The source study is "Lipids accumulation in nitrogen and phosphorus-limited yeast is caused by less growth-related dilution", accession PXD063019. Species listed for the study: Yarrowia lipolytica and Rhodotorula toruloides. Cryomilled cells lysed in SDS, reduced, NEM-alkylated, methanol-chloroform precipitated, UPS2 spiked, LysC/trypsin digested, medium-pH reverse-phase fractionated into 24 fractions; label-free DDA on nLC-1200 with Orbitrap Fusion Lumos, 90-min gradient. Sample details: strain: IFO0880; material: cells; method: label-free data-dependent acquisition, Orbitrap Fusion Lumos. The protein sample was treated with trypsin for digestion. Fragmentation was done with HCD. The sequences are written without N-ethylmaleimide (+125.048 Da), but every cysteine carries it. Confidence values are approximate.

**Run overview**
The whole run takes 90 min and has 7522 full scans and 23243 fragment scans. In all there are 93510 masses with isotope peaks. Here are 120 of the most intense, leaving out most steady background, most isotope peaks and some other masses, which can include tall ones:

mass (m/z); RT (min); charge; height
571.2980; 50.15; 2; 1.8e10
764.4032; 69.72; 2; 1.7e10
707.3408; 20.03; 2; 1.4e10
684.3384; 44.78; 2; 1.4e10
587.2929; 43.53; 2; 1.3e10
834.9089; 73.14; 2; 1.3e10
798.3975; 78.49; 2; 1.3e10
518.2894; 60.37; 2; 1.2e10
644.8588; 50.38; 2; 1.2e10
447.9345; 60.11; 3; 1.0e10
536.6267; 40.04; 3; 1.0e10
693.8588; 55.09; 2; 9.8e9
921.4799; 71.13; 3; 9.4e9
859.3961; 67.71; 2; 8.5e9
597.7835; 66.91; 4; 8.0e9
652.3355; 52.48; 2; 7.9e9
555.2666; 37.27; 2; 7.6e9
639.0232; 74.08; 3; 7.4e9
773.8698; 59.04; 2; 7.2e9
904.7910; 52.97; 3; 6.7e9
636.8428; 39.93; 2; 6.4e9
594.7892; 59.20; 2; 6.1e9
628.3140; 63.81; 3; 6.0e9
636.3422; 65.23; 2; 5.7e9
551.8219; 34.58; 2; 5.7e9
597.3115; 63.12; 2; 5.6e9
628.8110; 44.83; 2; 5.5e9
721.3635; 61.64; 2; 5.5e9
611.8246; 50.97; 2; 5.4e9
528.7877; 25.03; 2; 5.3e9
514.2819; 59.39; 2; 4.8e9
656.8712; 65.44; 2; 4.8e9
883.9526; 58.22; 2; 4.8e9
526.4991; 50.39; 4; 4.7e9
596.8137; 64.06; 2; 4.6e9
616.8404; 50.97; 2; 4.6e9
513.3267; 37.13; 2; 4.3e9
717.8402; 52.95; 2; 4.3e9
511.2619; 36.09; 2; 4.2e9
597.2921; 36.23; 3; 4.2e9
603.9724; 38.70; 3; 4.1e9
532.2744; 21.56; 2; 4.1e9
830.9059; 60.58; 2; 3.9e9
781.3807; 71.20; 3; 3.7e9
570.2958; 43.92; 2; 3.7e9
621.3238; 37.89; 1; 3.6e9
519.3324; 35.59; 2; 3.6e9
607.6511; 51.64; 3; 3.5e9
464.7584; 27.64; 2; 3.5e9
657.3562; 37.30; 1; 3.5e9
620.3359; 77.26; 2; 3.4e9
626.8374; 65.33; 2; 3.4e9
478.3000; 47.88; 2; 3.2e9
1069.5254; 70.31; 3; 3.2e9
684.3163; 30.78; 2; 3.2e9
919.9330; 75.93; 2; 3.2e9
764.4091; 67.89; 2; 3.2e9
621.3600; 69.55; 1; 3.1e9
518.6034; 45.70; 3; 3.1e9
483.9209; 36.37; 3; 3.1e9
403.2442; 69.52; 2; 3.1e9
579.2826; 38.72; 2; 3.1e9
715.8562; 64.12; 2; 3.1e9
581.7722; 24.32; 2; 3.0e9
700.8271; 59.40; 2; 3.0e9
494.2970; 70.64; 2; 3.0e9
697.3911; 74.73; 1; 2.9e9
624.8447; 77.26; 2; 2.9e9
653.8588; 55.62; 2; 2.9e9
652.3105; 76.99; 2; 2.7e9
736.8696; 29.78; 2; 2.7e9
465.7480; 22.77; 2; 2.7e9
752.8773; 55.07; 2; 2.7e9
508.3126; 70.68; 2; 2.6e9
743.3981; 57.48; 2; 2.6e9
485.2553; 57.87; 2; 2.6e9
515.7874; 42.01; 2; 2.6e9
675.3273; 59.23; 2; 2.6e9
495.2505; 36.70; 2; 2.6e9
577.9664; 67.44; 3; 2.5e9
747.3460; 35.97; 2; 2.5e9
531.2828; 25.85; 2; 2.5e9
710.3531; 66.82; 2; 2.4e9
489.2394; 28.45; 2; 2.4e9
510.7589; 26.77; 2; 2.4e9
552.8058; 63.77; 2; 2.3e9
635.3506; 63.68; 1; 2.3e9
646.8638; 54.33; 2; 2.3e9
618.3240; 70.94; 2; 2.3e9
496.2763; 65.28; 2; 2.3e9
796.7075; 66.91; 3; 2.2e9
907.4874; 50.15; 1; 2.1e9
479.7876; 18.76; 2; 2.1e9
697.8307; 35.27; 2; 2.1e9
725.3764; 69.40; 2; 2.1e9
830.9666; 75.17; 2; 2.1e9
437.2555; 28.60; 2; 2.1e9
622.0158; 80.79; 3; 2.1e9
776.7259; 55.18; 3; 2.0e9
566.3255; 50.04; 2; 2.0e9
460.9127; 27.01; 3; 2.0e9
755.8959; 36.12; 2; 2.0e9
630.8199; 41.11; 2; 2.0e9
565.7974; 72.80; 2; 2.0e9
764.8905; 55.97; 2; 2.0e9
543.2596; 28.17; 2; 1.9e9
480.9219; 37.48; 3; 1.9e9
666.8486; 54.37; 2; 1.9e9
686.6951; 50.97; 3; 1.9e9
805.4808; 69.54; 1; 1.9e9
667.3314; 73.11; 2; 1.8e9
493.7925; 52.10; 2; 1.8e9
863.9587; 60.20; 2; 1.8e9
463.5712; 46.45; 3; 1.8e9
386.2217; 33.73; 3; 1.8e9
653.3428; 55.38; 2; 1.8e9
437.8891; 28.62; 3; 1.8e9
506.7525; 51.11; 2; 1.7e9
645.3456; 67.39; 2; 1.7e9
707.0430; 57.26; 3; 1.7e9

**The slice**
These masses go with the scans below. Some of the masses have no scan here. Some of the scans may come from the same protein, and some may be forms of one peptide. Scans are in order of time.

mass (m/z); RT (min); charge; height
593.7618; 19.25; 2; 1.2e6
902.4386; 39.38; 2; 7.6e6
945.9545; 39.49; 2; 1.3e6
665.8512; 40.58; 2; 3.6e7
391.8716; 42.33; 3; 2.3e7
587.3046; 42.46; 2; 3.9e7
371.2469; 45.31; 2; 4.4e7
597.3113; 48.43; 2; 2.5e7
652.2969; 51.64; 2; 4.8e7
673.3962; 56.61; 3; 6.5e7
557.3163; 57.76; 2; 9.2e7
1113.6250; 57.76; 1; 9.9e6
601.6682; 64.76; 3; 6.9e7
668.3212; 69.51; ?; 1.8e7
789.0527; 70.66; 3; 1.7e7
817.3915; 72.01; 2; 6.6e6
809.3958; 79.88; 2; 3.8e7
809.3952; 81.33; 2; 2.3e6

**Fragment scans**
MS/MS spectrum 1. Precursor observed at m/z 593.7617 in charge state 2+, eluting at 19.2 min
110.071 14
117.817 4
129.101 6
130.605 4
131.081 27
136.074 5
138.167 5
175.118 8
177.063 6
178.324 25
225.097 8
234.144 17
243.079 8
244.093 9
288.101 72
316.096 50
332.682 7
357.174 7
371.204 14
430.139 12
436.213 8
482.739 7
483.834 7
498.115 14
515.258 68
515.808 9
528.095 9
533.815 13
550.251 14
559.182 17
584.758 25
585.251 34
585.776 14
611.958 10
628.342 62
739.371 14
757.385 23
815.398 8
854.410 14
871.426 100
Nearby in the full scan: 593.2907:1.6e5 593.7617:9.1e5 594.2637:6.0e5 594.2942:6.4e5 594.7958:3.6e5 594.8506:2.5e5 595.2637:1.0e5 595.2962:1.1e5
Annotated peaks:
110.071	H immonium
129.101	y1-H2O
225.097	internal SH
234.144	y2
244.093	internal NE
288.101	a2
316.096	b2
371.204	y3
430.139	b3
436.213	y8^2+
515.258	y5
550.251	y9^2+
559.182	b4
584.758	p-H2O^2+
585.251	p-NH3^2+
628.342	y6
739.371	y7-H2O
757.385	y7
871.426	y8
Peptide call: SCNELGSHSK - high, 99%

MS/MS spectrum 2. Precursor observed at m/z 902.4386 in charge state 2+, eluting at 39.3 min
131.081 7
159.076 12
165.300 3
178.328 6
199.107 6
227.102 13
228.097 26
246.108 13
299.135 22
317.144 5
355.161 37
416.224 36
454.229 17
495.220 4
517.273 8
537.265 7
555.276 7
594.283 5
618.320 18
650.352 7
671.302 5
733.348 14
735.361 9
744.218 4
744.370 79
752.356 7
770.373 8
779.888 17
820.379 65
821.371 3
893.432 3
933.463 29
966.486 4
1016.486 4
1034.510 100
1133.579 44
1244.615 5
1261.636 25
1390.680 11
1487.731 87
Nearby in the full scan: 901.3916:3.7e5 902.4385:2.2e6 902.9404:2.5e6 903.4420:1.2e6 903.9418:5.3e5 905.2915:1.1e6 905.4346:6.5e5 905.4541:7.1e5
Annotated peaks:
131.081	a2
159.076	b2
199.107	internal TP
227.102	internal PE
228.097	b3-H2O
246.108	b3
299.135	b4-H2O
317.144	b4
355.161	internal PEQ
416.224	y4
454.229	internal PEQV
517.273	y5
555.276	internal PEQVT
618.320	y6
671.302	b7
733.348	y7
735.361	y14-H2O^2+
744.370	y14^2+
752.356	b8-H2O
770.373	b8
779.888	y15^2+
820.379	y8
893.432	p-H2O^2+
933.463	y9
966.486	b10-H2O
1034.510	y10
1133.579	y11
1244.615	y12-NH3
1261.636	y12
1390.680	y13
1487.731	y14
Peptide call: SASAPEQVTISDTTPSGR - high, 99%

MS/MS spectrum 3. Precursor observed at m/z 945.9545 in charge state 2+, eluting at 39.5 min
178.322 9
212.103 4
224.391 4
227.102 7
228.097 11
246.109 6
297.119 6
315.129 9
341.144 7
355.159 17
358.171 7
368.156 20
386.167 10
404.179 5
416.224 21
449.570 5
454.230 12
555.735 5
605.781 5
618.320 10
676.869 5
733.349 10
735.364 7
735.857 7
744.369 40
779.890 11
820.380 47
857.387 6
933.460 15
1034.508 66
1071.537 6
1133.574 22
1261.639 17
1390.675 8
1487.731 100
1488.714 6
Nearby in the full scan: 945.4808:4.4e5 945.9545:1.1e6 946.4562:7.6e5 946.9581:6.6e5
Against scan 2, the neutral mass is about 87.03 Da heavier. Shared peaks include scan 2's y9, y10, y11, y12, y13, y14, y14^2+ and y15^2+. Shifted by that mass: that scan's b2 to 246.109 (b3 here), b4 to 404.179 (b5 here), b8 to 857.387 (b9 here).
Annotated peaks:
227.102	internal PE
228.097	b3-H2O
246.109	b3
315.129	b4-H2O
355.159	internal PEQ
386.167	b5-H2O
404.179	b5
416.224	y4
454.230	internal PEQV
618.320	y6
733.349	y7
735.364	y14-H2O^2+
735.857	y14-NH3^2+
744.369	y14^2+
779.890	y15^2+
820.380	y8
857.387	b9
933.460	y9
1034.508	y10
1071.537	b11
1133.574	y11
1261.639	y12
1390.675	y13
1487.731	y14
Peptide call: SSASAPEQVTISDTTPSGR - high, 99%

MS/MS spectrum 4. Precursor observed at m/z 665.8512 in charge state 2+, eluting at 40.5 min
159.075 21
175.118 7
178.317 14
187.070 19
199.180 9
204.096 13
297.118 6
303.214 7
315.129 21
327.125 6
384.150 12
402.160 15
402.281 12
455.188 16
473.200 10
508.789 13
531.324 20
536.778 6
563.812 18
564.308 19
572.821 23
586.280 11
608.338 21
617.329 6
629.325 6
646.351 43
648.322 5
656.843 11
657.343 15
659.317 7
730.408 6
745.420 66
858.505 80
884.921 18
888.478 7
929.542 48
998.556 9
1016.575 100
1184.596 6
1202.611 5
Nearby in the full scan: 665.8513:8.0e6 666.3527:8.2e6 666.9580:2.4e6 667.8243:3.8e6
Annotated peaks:
159.075	a2
187.070	b2
297.118	b3-H2O
303.214	y2
315.129	b3
384.150	b4-H2O
402.160	b4
402.281	y3
455.188	b5-H2O
473.200	b5
508.789	y9^2+
531.324	y4
563.812	y10-H2O^2+
564.308	y10-NH3^2+
572.821	y10^2+
586.280	b6
608.338	y11^2+
629.325	y5-NH3
646.351	y5
656.843	p-H2O^2+
657.343	p-NH3^2+
745.420	y6
858.505	y7
929.542	y8
998.556	y9-H2O
1016.575	y9
1184.596	b11
Peptide call: DAQSALVDEVRK - high, 99%

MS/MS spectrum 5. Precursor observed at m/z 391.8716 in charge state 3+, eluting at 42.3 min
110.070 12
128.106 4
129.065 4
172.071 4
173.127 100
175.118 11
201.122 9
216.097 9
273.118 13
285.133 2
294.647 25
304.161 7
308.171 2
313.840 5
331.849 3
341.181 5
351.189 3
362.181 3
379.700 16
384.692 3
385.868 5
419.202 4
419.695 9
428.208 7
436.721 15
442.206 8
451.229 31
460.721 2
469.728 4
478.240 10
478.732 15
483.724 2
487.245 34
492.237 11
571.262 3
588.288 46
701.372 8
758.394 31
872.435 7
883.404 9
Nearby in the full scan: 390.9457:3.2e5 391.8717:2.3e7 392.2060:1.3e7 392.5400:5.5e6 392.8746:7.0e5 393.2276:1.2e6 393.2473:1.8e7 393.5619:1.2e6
Annotated peaks:
110.070	H immonium
172.071	internal NG
173.127	a2
175.118	y1
201.122	b2
216.097	internal TN
273.118	internal TNG
285.133	internal HF
294.647	y4^2+
304.161	y2
308.171	internal GLH
351.189	y5^2+
379.700	y6^2+
385.868	p-H2O^3+
428.208	y7-NH3^2+
436.721	y7^2+
451.229	y3
478.240	y8-H2O^2+
478.732	y8-NH3^2+
487.245	y8^2+
571.262	y4-NH3
588.288	y4
701.372	y5
758.394	y6
872.435	y7
Peptide call: SLTNGLHFER - high, 99%

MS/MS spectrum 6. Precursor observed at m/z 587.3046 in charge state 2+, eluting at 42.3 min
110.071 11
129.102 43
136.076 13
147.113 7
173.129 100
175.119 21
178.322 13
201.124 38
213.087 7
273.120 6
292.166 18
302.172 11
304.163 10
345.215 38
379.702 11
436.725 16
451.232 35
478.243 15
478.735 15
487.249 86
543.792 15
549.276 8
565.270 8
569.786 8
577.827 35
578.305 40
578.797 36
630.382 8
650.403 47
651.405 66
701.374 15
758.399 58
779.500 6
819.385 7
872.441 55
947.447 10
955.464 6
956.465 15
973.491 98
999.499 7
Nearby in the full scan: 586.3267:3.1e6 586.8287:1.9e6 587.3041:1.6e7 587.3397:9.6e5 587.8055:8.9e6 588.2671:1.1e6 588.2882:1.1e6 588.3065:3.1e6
The same neutral mass as scan 5, at another charge and at about the same time. Recurring here: that scan's y2, y3, y5, y6, y6^2+, y7, y7^2+ and y8^2+.
Annotated peaks:
110.071	H immonium
173.129	a2
175.119	y1
201.124	b2
273.120	internal TNG
302.172	b3
304.163	y2
379.702	y6^2+
436.725	y7^2+
451.232	y3
478.243	y8-H2O^2+
478.735	y8-NH3^2+
487.249	y8^2+
543.792	y9^2+
578.305	p-H2O^2+
578.797	p-NH3^2+
701.374	y5
758.399	y6
872.441	y7
956.465	y8-NH3
973.491	y8
999.499	b9
Peptide call: SLTNGLHFER - high, 99%

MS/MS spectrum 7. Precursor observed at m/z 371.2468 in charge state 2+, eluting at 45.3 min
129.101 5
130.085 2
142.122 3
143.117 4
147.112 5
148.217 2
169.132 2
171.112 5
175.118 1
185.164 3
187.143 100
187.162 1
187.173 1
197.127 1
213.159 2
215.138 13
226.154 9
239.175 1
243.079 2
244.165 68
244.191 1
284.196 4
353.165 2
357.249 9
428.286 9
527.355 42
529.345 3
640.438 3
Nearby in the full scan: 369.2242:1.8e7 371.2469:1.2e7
Annotated peaks:
129.101	y1-H2O
130.085	y1-NH3
143.117	internal VA-CO
147.112	y1
171.112	internal VA
185.164	internal IV-CO
187.143	a2
197.127	b2-H2O
213.159	internal IV
215.138	b2
226.154	y2-H2O
244.165	y2
284.196	internal IVA
357.249	y3
428.286	y4
527.355	y5
640.438	y6
Peptide call: TIVALPK - low, 50% / TLVALPK - low, 50%
I/L variants: identical fragment masses.

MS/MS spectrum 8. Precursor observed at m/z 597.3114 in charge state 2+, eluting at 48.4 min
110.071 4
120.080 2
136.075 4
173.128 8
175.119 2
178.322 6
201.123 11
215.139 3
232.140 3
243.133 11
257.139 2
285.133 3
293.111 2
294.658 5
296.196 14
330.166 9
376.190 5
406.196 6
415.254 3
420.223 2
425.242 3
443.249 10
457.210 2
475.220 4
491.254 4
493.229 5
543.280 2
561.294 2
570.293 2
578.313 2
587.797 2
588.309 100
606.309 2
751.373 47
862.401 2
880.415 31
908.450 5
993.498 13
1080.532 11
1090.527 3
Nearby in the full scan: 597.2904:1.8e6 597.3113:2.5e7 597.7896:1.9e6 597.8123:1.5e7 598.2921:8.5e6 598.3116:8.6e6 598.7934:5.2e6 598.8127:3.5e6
Annotated peaks:
136.075	Y immonium
173.128	a2
175.119	y1
201.123	b2
215.139	internal LQ(+0.98)-CO
232.140	y2
243.133	internal LQ(+0.98)
293.111	internal Q(+0.98)Y
294.658	y6^2+
296.196	b3-H2O
330.166	internal SLQ(+0.98)
376.190	y7^2+
406.196	internal LQ(+0.98)Y
415.254	a4
420.223	y4
425.242	b4-H2O
443.249	b4
491.254	y5
493.229	internal SLQ(+0.98)Y
570.293	y6-H2O
588.309	y6
606.309	b5
751.373	y7
862.401	y8-H2O
880.415	y8
993.498	y9
1080.532	y10
Peptide call: LSLQ(+0.98)YPASTGR - high, 99%

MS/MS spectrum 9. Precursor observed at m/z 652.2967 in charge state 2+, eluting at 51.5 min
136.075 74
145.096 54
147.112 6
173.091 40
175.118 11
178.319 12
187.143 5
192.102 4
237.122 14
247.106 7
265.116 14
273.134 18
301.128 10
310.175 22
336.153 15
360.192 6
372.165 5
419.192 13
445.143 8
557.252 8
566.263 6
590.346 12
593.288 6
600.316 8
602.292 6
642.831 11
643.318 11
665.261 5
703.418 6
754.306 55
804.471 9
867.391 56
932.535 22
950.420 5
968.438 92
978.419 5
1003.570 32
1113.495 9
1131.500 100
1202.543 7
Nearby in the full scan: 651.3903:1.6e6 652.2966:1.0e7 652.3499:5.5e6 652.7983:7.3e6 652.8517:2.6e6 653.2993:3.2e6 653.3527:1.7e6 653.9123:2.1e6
Annotated peaks:
136.075	Y immonium
145.096	a2
147.112	y1
173.091	b2
237.122	internal YT-CO
247.106	internal YT-H2O
265.116	internal YT
310.175	y2
336.153	b3
419.192	b4-H2O
557.252	y8-H2O^2+
566.263	y8^2+
754.306	y5
867.391	y6
950.420	y7-H2O
968.438	y7
1113.495	y8-H2O
1131.500	y8
1202.543	y9
Peptide call: TAYTITCDYK - high, 99%

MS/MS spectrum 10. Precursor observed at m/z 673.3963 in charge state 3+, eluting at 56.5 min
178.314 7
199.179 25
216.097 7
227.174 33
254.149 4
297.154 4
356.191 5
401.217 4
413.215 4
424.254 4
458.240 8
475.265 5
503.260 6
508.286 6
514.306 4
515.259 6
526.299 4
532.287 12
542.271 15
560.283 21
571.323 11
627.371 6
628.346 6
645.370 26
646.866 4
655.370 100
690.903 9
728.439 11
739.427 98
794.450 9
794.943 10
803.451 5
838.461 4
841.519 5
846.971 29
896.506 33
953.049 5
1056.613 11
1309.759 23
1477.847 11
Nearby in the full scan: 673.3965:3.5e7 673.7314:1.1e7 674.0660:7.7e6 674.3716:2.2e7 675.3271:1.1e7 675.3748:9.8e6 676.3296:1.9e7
Annotated peaks:
199.179	a2
216.097	internal SQ
227.174	b2
254.149	internal PGV
297.154	internal QPA
514.306	y4
646.866	y12-NH3^2+
690.903	y13^2+
728.439	y6
739.427	y14^2+
794.450	y15-H2O^2+
794.943	y15-NH3^2+
803.451	y15^2+
838.461	y16-NH3^2+
841.519	y7
846.971	y16^2+
896.506	y17^2+
953.049	y18^2+
1056.613	y9
1309.759	y12
1477.847	y14
Peptide call: ILVSQPAPGVSQITLNRPK - high, 99%

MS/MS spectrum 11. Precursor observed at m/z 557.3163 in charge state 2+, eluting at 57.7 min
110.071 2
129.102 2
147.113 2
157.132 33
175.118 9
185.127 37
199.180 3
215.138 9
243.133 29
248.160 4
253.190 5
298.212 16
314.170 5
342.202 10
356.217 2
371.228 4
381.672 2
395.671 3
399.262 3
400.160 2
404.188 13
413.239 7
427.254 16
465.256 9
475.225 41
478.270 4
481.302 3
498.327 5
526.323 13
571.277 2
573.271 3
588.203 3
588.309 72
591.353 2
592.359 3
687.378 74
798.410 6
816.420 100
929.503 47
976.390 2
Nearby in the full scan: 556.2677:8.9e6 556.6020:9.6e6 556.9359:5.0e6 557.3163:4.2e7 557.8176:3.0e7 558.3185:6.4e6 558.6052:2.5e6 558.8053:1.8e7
Annotated peaks:
157.132	a2
175.118	y1
185.127	b2
215.138	internal IE-CO
243.133	internal IE
298.212	b3
342.202	internal IEV
356.217	internal LIE
399.262	a4
404.188	y3
413.239	internal EVIA
427.254	b4
465.256	y8^2+
475.225	y4
498.327	a5
526.323	b5
571.277	y5-NH3
588.309	y5
687.378	y6
798.410	y7-H2O
816.420	y7
929.503	y8
Peptide call: ALIEVIANDR - high, 99%

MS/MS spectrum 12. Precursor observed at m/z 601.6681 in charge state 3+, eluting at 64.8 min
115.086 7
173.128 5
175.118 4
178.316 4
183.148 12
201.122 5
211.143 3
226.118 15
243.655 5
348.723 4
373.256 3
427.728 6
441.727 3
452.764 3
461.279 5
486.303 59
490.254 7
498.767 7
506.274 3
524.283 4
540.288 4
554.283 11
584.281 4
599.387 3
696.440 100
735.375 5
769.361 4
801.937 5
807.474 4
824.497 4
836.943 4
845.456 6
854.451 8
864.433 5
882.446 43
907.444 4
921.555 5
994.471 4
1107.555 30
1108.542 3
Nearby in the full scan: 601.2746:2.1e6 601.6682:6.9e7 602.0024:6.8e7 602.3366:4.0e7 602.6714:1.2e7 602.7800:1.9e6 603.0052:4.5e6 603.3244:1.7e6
Annotated peaks:
173.128	a2
175.118	y1
183.148	internal PI-CO
201.122	b2
211.143	internal PI
226.118	internal PQ
243.655	y4^2+
348.723	y6^2+
441.727	b8^2+
452.764	y8-NH3^2+
461.279	y8^2+
486.303	y4
490.254	b9^2+
506.274	b5-H2O
524.283	b5
554.283	b10^2+
584.281	internal PNFPQ
599.387	y5
696.440	y6
735.375	b7
801.937	y14^2+
807.474	y7-NH3
824.497	y7
836.943	y15-NH3^2+
845.456	y15^2+
854.451	a8
864.433	b8-H2O
882.446	b8
921.555	y8
1107.555	b10
Peptide call: LSVSHPNFPQPIPLTR - high, 99%

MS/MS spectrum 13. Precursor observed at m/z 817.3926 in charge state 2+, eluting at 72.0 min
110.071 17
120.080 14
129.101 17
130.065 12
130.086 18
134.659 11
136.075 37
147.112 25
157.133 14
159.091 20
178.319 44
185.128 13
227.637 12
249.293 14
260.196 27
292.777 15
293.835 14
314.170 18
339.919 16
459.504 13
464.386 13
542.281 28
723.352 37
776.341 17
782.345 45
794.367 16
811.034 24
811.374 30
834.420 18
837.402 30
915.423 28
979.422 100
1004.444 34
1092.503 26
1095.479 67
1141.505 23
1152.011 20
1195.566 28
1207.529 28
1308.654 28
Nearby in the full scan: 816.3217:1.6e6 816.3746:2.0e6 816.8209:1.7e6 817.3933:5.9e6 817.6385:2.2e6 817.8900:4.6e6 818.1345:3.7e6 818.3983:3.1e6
Annotated peaks:
129.101	y1-H2O
130.086	y1-NH3
147.112	y1
157.133	a2
185.128	b2
314.170	b3
542.281	b5
915.423	y8-CH4SO
979.422	y8
1092.503	y9
1207.529	y10
Peptide call: LAELDIPMM(+15.99)VEDNK - low, 55% / LAELDIPM(+15.99)MVEDNK - very low, 35%
Positional isomers that this scan does not fully resolve.

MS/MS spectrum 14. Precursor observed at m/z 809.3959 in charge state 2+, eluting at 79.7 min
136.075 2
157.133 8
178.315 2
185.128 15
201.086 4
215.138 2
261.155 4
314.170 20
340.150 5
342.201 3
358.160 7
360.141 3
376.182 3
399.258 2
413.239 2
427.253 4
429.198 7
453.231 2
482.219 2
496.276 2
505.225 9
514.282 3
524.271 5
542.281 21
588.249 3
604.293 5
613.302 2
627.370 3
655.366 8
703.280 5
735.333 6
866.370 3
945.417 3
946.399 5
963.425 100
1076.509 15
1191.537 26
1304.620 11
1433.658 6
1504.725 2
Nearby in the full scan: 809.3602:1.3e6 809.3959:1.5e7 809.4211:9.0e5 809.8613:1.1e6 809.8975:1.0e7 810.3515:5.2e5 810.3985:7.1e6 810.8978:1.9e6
Annotated peaks:
157.133	a2
185.128	b2
201.086	internal AE
261.155	y2
314.170	b3
340.150	internal ELD-H2O
342.201	internal LDI
358.160	internal ELD
360.141	internal PMM
376.182	y3
399.258	a4
427.253	b4
429.198	internal AELD
482.219	y8^2+
505.225	y4
514.282	a5
524.271	b5-H2O
542.281	b5
588.249	internal PMMVE
604.293	y5
627.370	a6
655.366	b6
703.280	internal PMMVED
735.333	y6
866.370	y7
945.417	y8-H2O
946.399	y8-NH3
963.425	y8
1076.509	y9
1191.537	y10
1304.620	y11
1433.658	y12
Peptide call: LAELDIPMMVEDNK - high, 99%

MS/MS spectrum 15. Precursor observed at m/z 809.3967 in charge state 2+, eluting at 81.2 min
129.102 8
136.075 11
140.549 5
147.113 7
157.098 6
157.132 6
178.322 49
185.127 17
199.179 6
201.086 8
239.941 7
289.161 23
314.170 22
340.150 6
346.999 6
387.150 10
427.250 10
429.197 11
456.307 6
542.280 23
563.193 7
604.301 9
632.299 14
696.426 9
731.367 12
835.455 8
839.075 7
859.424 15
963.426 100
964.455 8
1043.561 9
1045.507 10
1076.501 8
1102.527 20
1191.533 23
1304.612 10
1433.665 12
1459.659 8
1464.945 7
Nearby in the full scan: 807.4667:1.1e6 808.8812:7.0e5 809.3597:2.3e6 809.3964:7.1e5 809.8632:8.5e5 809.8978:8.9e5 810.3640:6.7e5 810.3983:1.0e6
The same precursor as scan 14. Recurring here: that scan's b4, b5, y5, y8, y9, y10, y11 and y12.
Annotated peaks:
129.102	y1-H2O
147.113	y1
157.132	a2
185.127	b2
201.086	internal AE
314.170	b3
427.250	b4
429.197	internal AELD
542.280	b5
604.301	y5
963.426	y8
1076.501	y9
1191.533	y10
1304.612	y11
1433.665	y12
Peptide call: LAELDIPMMVEDNK - high, 99%

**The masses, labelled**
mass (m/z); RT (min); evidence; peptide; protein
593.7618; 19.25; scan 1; SCNELGSHSK; AMMECR1 domain containing protein (A0A511KHF8)
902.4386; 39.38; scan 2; SASAPEQVTISDTTPSGR; 3,4-dihydroxy-2-butanone 4-phosphate synthase (A0A0K3CL10)
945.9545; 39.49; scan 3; SSASAPEQVTISDTTPSGR; 3,4-dihydroxy-2-butanone 4-phosphate synthase (A0A0K3CL10)
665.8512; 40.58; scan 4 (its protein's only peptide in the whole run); DAQSALVDEVRK; BY PROTMAP: gi|342319798|gb|EGU11744.1| putative Phosphoribosylglycinamide formyltransferase [Rhodotorula glutinis ATCC 204091] (A0A0K3CGY1) (rests on one peptide)
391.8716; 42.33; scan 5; SLTNGLHFER; Probable enoyl-CoA hydratase, mitochondrial (A0A0K3CEY6)
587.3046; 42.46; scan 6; SLTNGLHFER; Probable enoyl-CoA hydratase, mitochondrial (A0A0K3CEY6)
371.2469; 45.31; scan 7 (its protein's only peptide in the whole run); TIVALPK (I or L uncertain); Mob1/phocein family protein (A0A511KHS5) (rests on one peptide)
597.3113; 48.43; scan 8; LSLQ(+0.98)YPASTGR; AMMECR1 domain containing protein (A0A511KHF8)
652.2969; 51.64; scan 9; TAYTITCDYK; 3,4-dihydroxy-2-butanone 4-phosphate synthase (A0A0K3CL10)
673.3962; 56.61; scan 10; ILVSQPAPGVSQITLNRPK; Probable enoyl-CoA hydratase, mitochondrial (A0A0K3CEY6)
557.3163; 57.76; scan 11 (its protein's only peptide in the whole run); ALIEVIANDR; Ubiquitin-like modifier HUB1 (A0A511KA95) (rests on one peptide)
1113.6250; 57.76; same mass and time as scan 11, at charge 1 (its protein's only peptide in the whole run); ALIEVIANDR; Ubiquitin-like modifier HUB1 (A0A511KA95) (rests on one peptide)
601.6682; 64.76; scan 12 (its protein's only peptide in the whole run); LSVSHPNFPQPIPLTR; DNA helicase (A0A2T0A1A7) (rests on one peptide)
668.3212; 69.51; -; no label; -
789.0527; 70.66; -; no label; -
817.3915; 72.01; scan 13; LAELDIPMM(+15.99)VEDNK (site uncertain); 3,4-dihydroxy-2-butanone 4-phosphate synthase (A0A0K3CL10)
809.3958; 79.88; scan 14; LAELDIPMMVEDNK; 3,4-dihydroxy-2-butanone 4-phosphate synthase (A0A0K3CL10)
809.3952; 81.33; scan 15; LAELDIPMMVEDNK; 3,4-dihydroxy-2-butanone 4-phosphate synthase (A0A0K3CL10)

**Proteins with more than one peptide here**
- Scans 1 and 8: 2 peptides of AMMECR1 domain containing protein (Rt10032_c09g3828, A0A511KHF8). These scans cover residues 325-334 and 397-407 of its 470 residues.
- Scans 2, 3, 9, 13, 14 and 15: 4 peptides of 3,4-dihydroxy-2-butanone 4-phosphate synthase (FGENESH: predicted gene_9.352, A0A0K3CL10). These scans cover residues 33-51, 117-130 and 135-144 of its 259 residues.
- Scans 5, 6 and 10: 2 peptides of Probable enoyl-CoA hydratase, mitochondrial (FGENESH: predicted gene_6.291, A0A0K3CEY6). These scans cover residues 39-57 and 252-261 of its 291 residues.